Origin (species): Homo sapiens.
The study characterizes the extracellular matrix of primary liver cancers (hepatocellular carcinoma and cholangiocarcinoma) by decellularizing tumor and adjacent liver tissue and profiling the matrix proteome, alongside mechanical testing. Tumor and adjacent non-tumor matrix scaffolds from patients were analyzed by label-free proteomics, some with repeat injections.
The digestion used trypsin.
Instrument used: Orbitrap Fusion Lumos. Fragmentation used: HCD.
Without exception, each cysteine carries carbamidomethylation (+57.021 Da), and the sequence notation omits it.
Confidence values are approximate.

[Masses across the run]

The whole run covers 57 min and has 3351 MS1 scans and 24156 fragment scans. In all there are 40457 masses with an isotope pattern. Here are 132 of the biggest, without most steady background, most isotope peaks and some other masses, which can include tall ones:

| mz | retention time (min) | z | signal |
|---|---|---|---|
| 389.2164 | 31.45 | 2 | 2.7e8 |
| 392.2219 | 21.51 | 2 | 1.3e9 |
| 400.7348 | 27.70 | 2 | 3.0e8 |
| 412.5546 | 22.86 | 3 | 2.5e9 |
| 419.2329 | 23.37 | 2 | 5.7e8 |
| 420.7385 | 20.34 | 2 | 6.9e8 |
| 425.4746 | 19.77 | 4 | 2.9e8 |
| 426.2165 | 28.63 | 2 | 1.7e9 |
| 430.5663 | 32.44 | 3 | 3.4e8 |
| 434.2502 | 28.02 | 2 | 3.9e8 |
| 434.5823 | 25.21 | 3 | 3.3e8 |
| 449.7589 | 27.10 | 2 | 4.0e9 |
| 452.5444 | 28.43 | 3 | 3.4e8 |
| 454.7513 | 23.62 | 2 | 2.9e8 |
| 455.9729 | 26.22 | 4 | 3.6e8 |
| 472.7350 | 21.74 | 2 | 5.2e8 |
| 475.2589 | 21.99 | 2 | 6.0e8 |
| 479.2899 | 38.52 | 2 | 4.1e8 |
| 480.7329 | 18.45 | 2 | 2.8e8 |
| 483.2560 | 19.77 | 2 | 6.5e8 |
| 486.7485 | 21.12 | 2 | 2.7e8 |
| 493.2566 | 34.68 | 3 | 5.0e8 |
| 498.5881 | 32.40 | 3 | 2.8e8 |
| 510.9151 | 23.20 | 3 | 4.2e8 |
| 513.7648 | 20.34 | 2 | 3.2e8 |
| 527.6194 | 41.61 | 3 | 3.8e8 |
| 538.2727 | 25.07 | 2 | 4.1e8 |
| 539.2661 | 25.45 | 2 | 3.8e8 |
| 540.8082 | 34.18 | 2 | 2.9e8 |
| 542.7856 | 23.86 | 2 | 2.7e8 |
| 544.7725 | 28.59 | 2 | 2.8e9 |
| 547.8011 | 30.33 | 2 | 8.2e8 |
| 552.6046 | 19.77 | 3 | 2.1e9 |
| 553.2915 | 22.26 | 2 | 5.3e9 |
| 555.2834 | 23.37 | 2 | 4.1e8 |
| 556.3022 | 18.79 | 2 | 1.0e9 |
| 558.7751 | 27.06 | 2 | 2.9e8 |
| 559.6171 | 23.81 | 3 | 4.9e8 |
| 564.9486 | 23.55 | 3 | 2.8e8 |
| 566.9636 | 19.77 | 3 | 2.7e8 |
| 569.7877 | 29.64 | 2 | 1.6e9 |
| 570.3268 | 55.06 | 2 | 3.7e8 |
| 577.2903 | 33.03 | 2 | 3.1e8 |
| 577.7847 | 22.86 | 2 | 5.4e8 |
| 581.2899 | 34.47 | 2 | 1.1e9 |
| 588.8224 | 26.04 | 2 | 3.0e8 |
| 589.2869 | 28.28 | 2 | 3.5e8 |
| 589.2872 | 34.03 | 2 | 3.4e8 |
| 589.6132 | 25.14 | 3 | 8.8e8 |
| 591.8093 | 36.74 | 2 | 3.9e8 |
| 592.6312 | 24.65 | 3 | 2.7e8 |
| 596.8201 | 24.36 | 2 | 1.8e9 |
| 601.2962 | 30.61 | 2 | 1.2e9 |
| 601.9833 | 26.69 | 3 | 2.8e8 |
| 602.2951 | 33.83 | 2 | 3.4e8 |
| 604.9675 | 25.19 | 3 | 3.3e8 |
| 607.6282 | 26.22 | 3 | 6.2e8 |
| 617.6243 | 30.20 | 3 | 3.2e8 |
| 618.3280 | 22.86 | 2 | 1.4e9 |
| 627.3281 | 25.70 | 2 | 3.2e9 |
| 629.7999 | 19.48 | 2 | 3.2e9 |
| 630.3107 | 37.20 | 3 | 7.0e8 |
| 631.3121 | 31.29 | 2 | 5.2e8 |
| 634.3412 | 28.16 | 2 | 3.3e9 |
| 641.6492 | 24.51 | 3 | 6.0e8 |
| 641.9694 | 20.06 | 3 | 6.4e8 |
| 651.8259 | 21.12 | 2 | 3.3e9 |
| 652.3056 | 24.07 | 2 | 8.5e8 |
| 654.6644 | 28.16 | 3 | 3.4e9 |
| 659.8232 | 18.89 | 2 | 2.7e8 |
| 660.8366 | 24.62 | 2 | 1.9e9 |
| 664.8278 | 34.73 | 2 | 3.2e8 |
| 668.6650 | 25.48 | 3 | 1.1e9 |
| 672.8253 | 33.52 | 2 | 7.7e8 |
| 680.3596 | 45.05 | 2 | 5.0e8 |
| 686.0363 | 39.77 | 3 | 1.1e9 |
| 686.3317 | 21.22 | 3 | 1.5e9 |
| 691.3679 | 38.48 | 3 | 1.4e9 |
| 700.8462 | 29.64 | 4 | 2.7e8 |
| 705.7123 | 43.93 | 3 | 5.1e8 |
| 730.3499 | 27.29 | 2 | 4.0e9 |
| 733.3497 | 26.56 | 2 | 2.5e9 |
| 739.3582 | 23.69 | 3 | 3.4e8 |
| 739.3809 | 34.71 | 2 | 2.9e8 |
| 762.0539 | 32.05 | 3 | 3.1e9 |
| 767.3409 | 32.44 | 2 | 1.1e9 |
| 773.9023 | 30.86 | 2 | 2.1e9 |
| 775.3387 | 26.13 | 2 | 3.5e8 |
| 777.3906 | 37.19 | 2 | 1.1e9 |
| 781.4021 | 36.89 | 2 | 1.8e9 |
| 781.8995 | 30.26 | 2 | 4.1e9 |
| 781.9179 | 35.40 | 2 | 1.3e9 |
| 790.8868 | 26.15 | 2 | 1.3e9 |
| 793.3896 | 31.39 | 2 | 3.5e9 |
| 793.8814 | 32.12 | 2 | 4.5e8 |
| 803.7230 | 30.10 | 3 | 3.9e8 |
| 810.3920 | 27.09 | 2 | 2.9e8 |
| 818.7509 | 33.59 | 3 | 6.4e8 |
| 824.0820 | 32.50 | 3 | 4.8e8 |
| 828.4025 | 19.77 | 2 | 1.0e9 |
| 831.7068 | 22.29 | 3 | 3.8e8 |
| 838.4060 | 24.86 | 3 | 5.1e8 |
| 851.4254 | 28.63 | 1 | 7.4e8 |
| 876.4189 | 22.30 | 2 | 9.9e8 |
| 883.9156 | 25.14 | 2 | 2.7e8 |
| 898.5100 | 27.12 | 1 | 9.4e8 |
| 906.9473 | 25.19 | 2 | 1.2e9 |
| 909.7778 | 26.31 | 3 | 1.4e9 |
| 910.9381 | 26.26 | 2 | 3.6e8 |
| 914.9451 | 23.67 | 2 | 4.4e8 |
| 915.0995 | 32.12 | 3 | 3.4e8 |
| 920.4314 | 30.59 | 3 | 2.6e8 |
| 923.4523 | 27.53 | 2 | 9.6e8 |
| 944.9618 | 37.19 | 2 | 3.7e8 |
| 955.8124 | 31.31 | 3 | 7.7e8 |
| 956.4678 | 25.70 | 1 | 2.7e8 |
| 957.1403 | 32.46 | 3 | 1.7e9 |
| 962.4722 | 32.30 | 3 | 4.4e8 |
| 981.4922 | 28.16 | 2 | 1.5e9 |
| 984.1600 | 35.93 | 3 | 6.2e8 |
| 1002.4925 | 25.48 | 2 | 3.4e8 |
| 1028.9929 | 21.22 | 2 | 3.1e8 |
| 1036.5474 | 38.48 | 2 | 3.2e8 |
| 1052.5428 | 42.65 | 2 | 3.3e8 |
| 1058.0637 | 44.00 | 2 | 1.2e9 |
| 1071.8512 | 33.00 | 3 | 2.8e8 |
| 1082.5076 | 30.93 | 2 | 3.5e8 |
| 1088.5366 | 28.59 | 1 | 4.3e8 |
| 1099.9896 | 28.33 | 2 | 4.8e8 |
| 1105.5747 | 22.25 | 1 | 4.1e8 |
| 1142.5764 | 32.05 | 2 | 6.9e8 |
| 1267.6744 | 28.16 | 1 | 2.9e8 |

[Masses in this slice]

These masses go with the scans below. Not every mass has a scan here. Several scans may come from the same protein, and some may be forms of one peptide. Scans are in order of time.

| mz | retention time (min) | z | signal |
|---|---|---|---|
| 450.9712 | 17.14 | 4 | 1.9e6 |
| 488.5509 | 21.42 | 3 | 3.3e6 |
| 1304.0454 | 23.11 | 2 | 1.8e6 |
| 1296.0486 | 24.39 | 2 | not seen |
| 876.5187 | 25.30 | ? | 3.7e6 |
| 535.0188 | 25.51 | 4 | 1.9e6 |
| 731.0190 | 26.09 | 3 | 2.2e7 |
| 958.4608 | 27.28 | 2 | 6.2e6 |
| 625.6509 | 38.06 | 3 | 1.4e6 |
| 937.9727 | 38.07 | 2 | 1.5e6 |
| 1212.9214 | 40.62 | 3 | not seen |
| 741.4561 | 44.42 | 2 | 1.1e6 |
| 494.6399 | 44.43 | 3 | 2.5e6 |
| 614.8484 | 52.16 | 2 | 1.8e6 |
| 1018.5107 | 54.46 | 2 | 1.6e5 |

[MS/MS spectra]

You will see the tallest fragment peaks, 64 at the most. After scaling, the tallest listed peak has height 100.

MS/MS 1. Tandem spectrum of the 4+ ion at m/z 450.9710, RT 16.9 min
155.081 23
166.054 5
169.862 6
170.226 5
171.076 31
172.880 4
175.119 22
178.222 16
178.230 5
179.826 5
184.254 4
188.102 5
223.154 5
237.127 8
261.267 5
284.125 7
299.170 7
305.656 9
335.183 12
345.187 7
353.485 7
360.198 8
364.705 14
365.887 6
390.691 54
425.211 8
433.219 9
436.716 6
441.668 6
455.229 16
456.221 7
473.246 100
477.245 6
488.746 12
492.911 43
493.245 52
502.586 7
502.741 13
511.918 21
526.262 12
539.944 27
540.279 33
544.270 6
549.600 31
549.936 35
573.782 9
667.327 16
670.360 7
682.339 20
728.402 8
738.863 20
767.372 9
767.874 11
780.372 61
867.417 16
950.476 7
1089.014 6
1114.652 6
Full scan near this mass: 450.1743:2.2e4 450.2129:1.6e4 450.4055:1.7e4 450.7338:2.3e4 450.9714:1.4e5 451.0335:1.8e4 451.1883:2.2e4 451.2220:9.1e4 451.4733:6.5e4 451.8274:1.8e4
Interpreted peaks:
| m/z | ion |
|---|---|
| 175.119 | y1 +R |
| 360.198 | y3 +GQ |
| 473.246 | y4 +P[Oxidation] |
| 237.127 | y4^2 |
| 305.656 | y5^2 +H |
| 667.327 | y6 +G |
| 780.372 | y7 +P[Oxidation] |
| 390.691 | y7^2 |
| 950.476 | y9 +GL |
| 682.339 | y13^2 |
| 455.229 | y13^3 |
| 738.863 | y14^2 +P[Oxidation] |
| 492.911 | y14^3 |
| 767.372 | y15^2 +G |
| 511.918 | y15^3 |
| 549.600 | y16^3 +P[Oxidation] |
| 436.716 | y17^4 +P |
| 155.081 | b2 +GP |
| 456.221 | y4-NH3 |
| 502.741 | b11-NH3^2 |
| 171.076 | int. P[Oxidation]G |
| 284.125 | int. P[Oxidation]GP[Oxidation] |
| 299.170 | int. P[Oxidation]GK |
| 493.245 | y14^3 M+1 |
| 549.936 | y16^3 M+1 |
| 767.874 | y15^2 M+1 |
Possible sequences:
- GPP[Oxidation]GP[Oxidation]P[Oxidation]GKDGLP[Oxidation]GHP[Oxidation]GQR (65%)
- anything else (35%)
Protein: Collagen alpha-1(V) chain (COL5A1, P20908) (or a close relative), if the peptide is right

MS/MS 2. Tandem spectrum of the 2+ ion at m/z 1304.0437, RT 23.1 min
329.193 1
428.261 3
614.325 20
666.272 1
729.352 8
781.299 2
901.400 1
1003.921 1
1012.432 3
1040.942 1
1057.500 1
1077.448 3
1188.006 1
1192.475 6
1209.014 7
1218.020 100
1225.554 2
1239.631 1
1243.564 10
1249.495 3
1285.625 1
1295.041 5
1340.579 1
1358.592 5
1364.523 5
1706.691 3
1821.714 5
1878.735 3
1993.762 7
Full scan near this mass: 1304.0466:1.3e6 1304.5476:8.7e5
Interpreted peaks:
| m/z | ion |
|---|---|
| 329.193 | y3 +GPR |
| 428.261 | y4 +V |
| 614.325 | y6 +GE |
| 729.352 | y7 +D |
| 901.400 | y9 +GD |
| 1057.500 | y10 +R |
| 1243.564 | y12 +GE |
| 1358.592 | y13 +D |
| 1012.432 | y20^2 |
| 1040.942 | y21^2 +G |
| 1218.020 | y25^2 |
| 1077.448 | b12 |
| 1249.495 | b14 +GD |
| 1364.523 | b15 +D |
| 1706.691 | b18 +GER |
| 1878.735 | b20 +GD |
| 1993.762 | b21 +D |
| 1225.554 | y12-H2O |
| 1340.579 | y13-H2O |
| 1003.921 | y20-NH3^2 |
| 1209.014 | y25-H2O^2 |
| 1295.041 | prec-H2O^2 |
Possible sequences:
- GDP[Oxidation]GPSGP[Oxidation]P[Oxidation]GPP[Oxidation]GDDGERGDDGEVGPR (15%)
- GDP[Oxidation]GPSGPP[Oxidation]GP[Oxidation]P[Oxidation]GDDGERGDDGEVGPR (15%)
- anything else (70%)
Protein: Collagen alpha-1(V) chain (COL5A1, P20908), if the peptide is right

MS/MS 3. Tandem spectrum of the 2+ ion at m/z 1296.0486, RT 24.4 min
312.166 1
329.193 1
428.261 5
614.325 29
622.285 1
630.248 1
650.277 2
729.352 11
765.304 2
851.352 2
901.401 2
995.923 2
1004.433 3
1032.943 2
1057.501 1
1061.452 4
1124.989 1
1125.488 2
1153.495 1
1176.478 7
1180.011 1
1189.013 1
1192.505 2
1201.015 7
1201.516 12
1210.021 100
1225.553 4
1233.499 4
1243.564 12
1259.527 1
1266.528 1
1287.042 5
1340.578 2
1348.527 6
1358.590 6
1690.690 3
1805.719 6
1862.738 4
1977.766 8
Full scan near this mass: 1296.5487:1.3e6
Interpreted peaks:
| m/z | ion |
|---|---|
| 329.193 | y3 +GPR |
| 428.261 | y4 +V |
| 614.325 | y6 +GE |
| 729.352 | y7 +D |
| 901.401 | y9 +GD |
| 1057.501 | y10 +R |
| 1243.564 | y12 +GE |
| 1358.590 | y13 +D |
| 1004.433 | y20^2 |
| 1032.943 | y21^2 +G |
| 1124.989 | y23^2 +PS |
| 1153.495 | y24^2 +G |
| 1210.021 | y25^2 +P[Oxidation] |
| 851.352 | b10 |
| 1061.452 | b12 +PP[Oxidation] |
| 1233.499 | b14 +GD |
| 1348.527 | b15 +D |
| 1690.690 | b18 +GER |
| 1862.738 | b20 +GD |
| 1977.766 | b21 +D |
| 312.166 | y3-NH3 |
| 1225.553 | y12-H2O |
| 1340.578 | y13-H2O |
| 995.923 | y20-NH3^2 |
| 1201.015 | y25-H2O^2 |
| 1201.516 | y25-NH3^2 |
| 1287.042 | prec-H2O^2 |
| 1125.488 | y23^2 M+1 |
Possible sequences:
- GDP[Oxidation]GPSGPP[Oxidation]GPP[Oxidation]GDDGERGDDGEVGPR (65%)
- anything else (35%)
Protein: Collagen alpha-1(V) chain (COL5A1, P20908), if the peptide is right

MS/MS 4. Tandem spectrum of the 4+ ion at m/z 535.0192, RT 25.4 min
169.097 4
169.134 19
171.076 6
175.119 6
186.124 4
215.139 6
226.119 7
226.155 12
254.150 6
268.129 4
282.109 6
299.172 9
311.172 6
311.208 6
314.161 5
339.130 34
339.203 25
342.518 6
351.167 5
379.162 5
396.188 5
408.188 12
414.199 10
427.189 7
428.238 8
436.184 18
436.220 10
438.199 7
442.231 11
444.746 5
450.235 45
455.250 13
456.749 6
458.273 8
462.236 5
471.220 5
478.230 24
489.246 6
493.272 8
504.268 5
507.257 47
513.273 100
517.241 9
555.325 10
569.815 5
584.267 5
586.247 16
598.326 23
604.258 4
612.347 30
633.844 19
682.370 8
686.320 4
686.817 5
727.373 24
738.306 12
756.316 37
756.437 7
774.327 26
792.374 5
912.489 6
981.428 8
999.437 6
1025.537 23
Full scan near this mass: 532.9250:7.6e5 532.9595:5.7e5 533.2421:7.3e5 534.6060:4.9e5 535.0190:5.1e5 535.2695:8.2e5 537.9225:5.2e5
Interpreted peaks: nothing assigned
Possible sequences: no peptide assigned

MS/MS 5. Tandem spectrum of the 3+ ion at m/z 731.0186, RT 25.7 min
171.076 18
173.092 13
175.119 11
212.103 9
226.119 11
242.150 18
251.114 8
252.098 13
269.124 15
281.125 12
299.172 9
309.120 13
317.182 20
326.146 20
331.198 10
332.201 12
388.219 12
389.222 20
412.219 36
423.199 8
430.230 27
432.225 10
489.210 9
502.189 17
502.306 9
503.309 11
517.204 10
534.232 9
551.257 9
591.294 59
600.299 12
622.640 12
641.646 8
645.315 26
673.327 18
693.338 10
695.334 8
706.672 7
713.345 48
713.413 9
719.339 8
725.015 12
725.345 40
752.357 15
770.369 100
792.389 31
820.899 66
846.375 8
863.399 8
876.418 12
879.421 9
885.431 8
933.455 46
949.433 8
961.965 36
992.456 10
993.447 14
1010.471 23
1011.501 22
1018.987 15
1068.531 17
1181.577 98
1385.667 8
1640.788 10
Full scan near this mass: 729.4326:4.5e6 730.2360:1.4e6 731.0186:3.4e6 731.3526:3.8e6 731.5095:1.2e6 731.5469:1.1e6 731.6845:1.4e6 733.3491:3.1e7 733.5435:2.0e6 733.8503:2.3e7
Interpreted peaks:
| m/z | ion |
|---|---|
| 317.182 | y3 +P[Oxidation]GK |
| 430.230 | y4 +P[Oxidation] |
| 600.299 | y6 +P[Oxidation]G |
| 713.345 | y7 +P[Oxidation] |
| 770.369 | y8 +G |
| 1011.501 | y10 +P[Oxidation]K |
| 1068.531 | y11 +G |
| 1181.577 | y12 +P[Oxidation] |
| 591.294 | y12^2 |
| 1385.667 | y14 +GF |
| 693.338 | y14^2 |
| 792.389 | y16^2 +PT |
| 1640.788 | y17 +G |
| 820.899 | y17^2 |
| 933.455 | y19^2 +PQ |
| 961.965 | y20^2 +G |
| 641.646 | y20^3 |
| 1018.987 | y21^2 +N |
| 269.124 | b3 +GPN |
| 326.146 | b4 +G |
| 423.199 | b5 +P |
| 551.257 | b6 +Q |
| 863.399 | b10 |
| 1010.471 | b11 +F |
| 299.172 | y3-H2O |
| 412.219 | y4-H2O |
| 876.418 | y18-NH3^2 |
| 251.114 | b3-H2O |
| 252.098 | b3-NH3 |
| 309.120 | b4-NH3 |
| 534.232 | b6-NH3 |
| 846.375 | b10-NH3 |
| 992.456 | b11-H2O |
| 993.447 | b11-NH3 |
| 725.015 | prec-H2O^3 |
| 725.345 | prec-NH3^3 |
| 171.076 | int. P[Oxidation]G |
| 212.103 | int. PN |
| 226.119 | int. PQ |
| 242.150 | int. P[Oxidation]K |
Possible sequences:
- GPNGPQGPTGFP[Oxidation]GP[Oxidation]KGP[Oxidation]P[Oxidation]GP[Oxidation]P[Oxidation]GK (75%)
- anything else (25%)
Protein: Collagen alpha-1(V) chain (COL5A1, P20908), if the peptide is right

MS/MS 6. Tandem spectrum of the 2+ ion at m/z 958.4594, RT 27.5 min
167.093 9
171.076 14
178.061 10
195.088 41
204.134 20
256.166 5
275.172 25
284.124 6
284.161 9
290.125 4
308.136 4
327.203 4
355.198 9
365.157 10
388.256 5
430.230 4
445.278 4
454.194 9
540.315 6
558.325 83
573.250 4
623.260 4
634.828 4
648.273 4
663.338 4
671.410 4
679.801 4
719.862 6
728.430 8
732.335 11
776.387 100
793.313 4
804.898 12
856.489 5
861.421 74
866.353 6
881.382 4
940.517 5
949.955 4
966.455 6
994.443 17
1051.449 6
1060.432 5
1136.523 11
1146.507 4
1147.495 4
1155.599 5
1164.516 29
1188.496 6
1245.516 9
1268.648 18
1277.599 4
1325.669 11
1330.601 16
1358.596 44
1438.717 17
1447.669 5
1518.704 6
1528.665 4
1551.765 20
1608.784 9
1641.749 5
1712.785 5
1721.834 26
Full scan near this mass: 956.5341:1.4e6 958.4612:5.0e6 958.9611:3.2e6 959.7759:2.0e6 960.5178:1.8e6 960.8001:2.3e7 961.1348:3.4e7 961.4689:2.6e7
Interpreted peaks:
| m/z | ion |
|---|---|
| 204.134 | y2 +GK |
| 275.172 | y3 +A |
| 388.256 | y4 +L |
| 445.278 | y5 +G |
| 558.325 | y6 +P[Oxidation] |
| 671.410 | y7 +L |
| 728.430 | y8 +G |
| 856.489 | y9 +Q |
| 1155.599 | y12 +P[Oxidation]GE |
| 1268.648 | y13 +P[Oxidation] |
| 634.828 | y13^2 |
| 1325.669 | y14 +G |
| 663.338 | y14^2 |
| 1438.717 | y15 +P[Oxidation] |
| 719.862 | y15^2 |
| 1551.765 | y16 +P[Oxidation] |
| 776.387 | y16^2 |
| 1608.784 | y17 +G |
| 804.898 | y17^2 |
| 1721.834 | y18 +P[Oxidation] |
| 861.421 | y18^2 |
| 195.088 | b2 +GH |
| 308.136 | b3 +P[Oxidation] |
| 365.157 | b4 +G |
| 648.273 | b7 +P[Oxidation]P[Oxidation]G |
| 1060.432 | b11 |
| 1188.496 | b12 +Q |
| 1245.516 | b13 +G |
| 623.260 | b13^2 |
| 1358.596 | b14 +L |
| 679.801 | b14^2 |
| 1528.665 | b16 +P[Oxidation]G |
| 1641.749 | b17 +L |
| 1712.785 | b18 +A |
| 290.125 | b3-H2O |
| 167.093 | a2 |
| 1330.601 | a14 |
| 949.955 | prec-NH3^2 |
| 171.076 | int. P[Oxidation]G |
| 284.124 | int. P[Oxidation]GP[Oxidation] |
| 284.161 | int. GLP[Oxidation] |
| 355.198 | int. P[Oxidation]GLA |
| 454.194 | int. P[Oxidation]GP[Oxidation]P[Oxidation]G |
Possible sequences:
- GHP[Oxidation]GP[Oxidation]P[Oxidation]GP[Oxidation]P[Oxidation]GEQGLP[Oxidation]GLAGK (75%)
- anything else (25%)
Protein: Collagen alpha-1(V) chain (COL5A1, P20908), if the peptide is right

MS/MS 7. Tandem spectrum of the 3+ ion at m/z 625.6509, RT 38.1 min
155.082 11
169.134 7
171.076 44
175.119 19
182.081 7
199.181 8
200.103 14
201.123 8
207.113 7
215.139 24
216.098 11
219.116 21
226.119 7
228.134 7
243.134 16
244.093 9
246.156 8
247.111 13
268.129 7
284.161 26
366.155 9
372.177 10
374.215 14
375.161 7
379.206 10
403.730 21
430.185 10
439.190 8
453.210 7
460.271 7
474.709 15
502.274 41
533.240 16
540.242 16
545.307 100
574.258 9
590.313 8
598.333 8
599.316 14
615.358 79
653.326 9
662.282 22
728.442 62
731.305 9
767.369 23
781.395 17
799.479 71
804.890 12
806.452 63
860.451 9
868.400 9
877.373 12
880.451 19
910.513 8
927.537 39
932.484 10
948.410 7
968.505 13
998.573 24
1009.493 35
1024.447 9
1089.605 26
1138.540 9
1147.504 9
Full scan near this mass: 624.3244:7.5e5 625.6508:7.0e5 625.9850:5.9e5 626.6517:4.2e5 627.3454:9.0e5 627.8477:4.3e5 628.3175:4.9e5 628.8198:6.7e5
Interpreted peaks:
| m/z | ion |
|---|---|
| 175.119 | y1 +R |
| 246.156 | y2 +A |
| 374.215 | y3 +Q |
| 502.274 | y4 +Q |
| 615.358 | y5 +L |
| 728.442 | y6 +I |
| 799.479 | y7 +A |
| 927.537 | y8 +Q |
| 998.573 | y9 +A |
| 247.111 | b2 +M[Oxidation]V |
| 533.240 | b5 +SAQ |
| 662.282 | b6 +E |
| 877.373 | b8 +SQ |
| 948.410 | b9 +A |
| 1147.504 | b11 +QA |
| 598.333 | y5-NH3 |
| 910.513 | y8-NH3 |
| 731.305 | b7-H2O |
| 219.116 | a2 |
Possible sequences:
- M[Oxidation]VSAQESQAQAILQQAR (99%)
Protein: Collagen alpha-1(V) chain (COL5A1, P20908)

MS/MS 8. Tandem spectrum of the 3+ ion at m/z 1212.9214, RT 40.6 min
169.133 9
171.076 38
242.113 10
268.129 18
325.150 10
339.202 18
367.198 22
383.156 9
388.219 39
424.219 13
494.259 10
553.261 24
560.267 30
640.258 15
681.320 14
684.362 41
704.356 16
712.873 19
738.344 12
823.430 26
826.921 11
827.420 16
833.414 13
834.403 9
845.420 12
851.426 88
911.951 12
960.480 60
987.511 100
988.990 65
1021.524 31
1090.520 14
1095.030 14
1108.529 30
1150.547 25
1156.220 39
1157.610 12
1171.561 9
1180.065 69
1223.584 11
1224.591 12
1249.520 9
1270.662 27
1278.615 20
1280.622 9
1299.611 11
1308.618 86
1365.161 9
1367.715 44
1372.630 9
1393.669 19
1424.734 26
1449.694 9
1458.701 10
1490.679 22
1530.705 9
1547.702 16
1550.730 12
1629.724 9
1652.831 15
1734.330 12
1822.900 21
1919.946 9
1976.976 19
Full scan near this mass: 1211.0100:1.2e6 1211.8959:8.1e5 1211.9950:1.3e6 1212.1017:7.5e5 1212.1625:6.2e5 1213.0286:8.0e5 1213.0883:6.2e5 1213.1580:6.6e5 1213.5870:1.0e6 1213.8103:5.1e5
Interpreted peaks: nothing assigned
Possible sequences: none found

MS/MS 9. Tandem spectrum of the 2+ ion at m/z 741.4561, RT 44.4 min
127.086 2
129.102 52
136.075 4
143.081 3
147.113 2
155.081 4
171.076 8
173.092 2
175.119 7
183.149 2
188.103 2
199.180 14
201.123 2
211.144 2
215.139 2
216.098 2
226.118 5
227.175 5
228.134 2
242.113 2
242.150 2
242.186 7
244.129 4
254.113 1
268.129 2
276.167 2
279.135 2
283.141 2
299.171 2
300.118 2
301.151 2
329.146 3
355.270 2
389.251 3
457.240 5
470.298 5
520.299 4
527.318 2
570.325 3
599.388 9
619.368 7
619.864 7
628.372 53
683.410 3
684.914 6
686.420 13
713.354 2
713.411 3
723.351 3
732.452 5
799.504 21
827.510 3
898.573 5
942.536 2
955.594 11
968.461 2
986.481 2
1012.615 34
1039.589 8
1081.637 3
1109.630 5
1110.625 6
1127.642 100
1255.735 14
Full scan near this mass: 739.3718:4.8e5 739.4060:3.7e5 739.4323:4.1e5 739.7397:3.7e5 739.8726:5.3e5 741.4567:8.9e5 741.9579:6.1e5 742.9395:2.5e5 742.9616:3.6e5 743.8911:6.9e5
Interpreted peaks:
| m/z | ion |
|---|---|
| 175.119 | y1 +R |
| 276.167 | y2 +T |
| 389.251 | y3 +L |
| 599.388 | y5 +PI |
| 686.420 | y6 +S |
| 799.504 | y7 +L |
| 898.573 | y8 +V |
| 955.594 | y9 +G |
| 1012.615 | y10 +G |
| 1127.642 | y11 +D |
| 1255.735 | y12 +K |
| 628.372 | y12^2 |
| 684.914 | y13^2 +L |
| 227.175 | b2 +LL |
| 355.270 | b3 +K |
| 470.298 | b4 +D |
| 527.318 | b5 +G |
| 683.410 | b7 +GV |
| 1109.630 | y11-H2O |
| 1110.625 | y11-NH3 |
| 619.368 | y12-H2O^2 |
| 619.864 | y12-NH3^2 |
| 199.180 | a2 |
| 732.452 | prec-H2O^2 |
| 183.149 | int. PI-CO |
| 201.123 | int. LS |
| 211.144 | int. PI |
| 215.139 | int. LT |
| 242.186 | int. LK |
| 244.129 | int. KD |
| 301.151 | int. KDG |
| 329.146 | int. DGGV |
Possible sequences:
- LLKDGGVLSPILTR (99%)
Protein: Mesoderm-specific transcript homolog protein (MEST, Q5EB52)

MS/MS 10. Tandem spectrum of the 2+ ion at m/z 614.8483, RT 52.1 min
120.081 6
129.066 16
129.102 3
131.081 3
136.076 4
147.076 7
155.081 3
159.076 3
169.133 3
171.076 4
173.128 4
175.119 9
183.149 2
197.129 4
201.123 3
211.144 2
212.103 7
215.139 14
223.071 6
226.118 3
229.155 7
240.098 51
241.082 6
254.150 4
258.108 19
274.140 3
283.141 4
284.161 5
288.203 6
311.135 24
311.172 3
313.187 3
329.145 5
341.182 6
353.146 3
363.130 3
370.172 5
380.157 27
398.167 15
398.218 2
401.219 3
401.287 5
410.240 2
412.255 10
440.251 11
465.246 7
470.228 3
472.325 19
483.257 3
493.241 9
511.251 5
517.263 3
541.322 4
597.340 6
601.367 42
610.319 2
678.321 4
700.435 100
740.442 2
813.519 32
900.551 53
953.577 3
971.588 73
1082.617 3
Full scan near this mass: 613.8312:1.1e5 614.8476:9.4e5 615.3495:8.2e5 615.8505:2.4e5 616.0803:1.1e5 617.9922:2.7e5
Interpreted peaks:
| m/z | ion |
|---|---|
| 175.119 | y1 +R |
| 288.203 | y2 +L |
| 401.287 | y3 +L |
| 472.325 | y4 +A |
| 601.367 | y5 +E |
| 700.435 | y6 +V |
| 813.519 | y7 +I |
| 900.551 | y8 +S |
| 971.588 | y9 +A |
| 258.108 | b2 +EQ |
| 329.145 | b3 +A |
| 953.577 | y9-H2O |
| 1082.617 | y10-NH3 |
| 541.322 | y10-H2O^2 |
| 240.098 | b2-H2O |
| 241.082 | b2-NH3 |
| 311.135 | b3-H2O |
| 398.167 | b4-H2O |
| 511.251 | b5-H2O |
| 610.319 | b6-H2O |
| 131.081 | int. AS-CO |
| 159.076 | int. AS |
| 173.128 | int. SI-CO |
| 201.123 | int. SI |
Possible sequences:
- EQASIVEALLR (99%)
Protein: Mesoderm-specific transcript homolog protein (MEST, Q5EB52)

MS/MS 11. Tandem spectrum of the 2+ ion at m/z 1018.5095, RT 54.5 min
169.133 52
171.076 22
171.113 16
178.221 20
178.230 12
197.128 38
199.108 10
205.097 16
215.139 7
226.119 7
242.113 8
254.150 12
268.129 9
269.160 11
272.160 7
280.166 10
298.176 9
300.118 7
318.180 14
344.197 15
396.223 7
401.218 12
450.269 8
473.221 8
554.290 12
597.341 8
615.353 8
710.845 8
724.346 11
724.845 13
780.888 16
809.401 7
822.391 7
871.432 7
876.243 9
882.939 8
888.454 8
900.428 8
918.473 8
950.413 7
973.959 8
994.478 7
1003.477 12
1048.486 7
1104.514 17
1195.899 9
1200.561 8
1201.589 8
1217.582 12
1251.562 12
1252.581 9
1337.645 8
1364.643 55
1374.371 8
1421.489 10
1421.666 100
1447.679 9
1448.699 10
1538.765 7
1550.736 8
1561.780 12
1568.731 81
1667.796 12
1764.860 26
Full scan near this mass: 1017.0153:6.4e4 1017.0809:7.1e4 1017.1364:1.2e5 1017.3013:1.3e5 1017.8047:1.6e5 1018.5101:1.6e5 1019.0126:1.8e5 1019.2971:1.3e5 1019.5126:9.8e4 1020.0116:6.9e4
Interpreted peaks:
| m/z | ion |
|---|---|
| 205.097 | y1 +W |
| 318.180 | y2 +L |
| 1003.477 | y8 |
| 1364.643 | y11 +PYT |
| 1421.666 | y12 +G |
| 1568.731 | y13 +F |
| 1667.796 | y14 +V |
| 1764.860 | y15 +P |
| 882.939 | y15^2 |
| 171.113 | b2 +GL |
| 272.160 | b3 +T |
| 615.353 | b6 +PVF |
| 1550.736 | y13-H2O |
| 254.150 | b3-H2O |
| 450.269 | b5-H2O |
| 597.341 | b6-H2O |
| 169.133 | int. PV-CO |
| 197.128 | int. PV |
| 199.108 | int. TP |
| 215.139 | int. LT |
| 280.166 | int. TPV-H2O |
| 298.176 | int. TPV |
| 344.197 | int. PVF |
| 401.218 | int. PVFG |
Possible sequences:
- GLTPVFGPYTRPSESELW (99%)
Protein: Mesoderm-specific transcript homolog protein (MEST, Q5EB52)

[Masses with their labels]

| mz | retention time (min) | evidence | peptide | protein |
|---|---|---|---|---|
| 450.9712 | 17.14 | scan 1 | GPP[Oxidation]GP[Oxidation]P[Oxidation]GKDGLP[Oxidation]GHP[Oxidation]GQR (uncertain) | COL5A1 (or a close relative), if the peptide is right |
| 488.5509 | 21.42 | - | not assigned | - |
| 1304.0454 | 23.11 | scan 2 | GDP[Oxidation]GPSGP[Oxidation]P[Oxidation]GPP[Oxidation]GDDGERGDDGEVGPR (only a guess) | COL5A1, if the peptide is right |
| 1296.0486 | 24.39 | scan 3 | GDP[Oxidation]GPSGPP[Oxidation]GPP[Oxidation]GDDGERGDDGEVGPR (uncertain) | COL5A1, if the peptide is right |
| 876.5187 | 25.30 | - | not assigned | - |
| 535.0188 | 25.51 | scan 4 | not assigned | - |
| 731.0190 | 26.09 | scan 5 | GPNGPQGPTGFP[Oxidation]GP[Oxidation]KGP[Oxidation]P[Oxidation]GP[Oxidation]P[Oxidation]GK (uncertain) | COL5A1, if the peptide is right |
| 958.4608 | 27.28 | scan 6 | GHP[Oxidation]GP[Oxidation]P[Oxidation]GP[Oxidation]P[Oxidation]GEQGLP[Oxidation]GLAGK (uncertain) | COL5A1, if the peptide is right |
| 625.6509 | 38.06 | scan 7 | M[Oxidation]VSAQESQAQAILQQAR | COL5A1 |
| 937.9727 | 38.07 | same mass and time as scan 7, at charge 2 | M[Oxidation]VSAQESQAQAILQQAR | COL5A1 |
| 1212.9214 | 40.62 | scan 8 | not assigned | - |
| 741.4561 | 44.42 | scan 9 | LLKDGGVLSPILTR | MEST |
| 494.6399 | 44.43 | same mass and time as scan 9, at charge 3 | LLKDGGVLSPILTR | MEST |
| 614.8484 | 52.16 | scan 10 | EQASIVEALLR | MEST |
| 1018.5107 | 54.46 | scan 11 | GLTPVFGPYTRPSESELW | MEST |

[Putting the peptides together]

- Scans 9, 10 and 11: 3 peptides of Mesoderm-specific transcript homolog protein (MEST, Q5EB52). These scans cover residues 122-132, 193-206 and 216-233 of its 335 residues.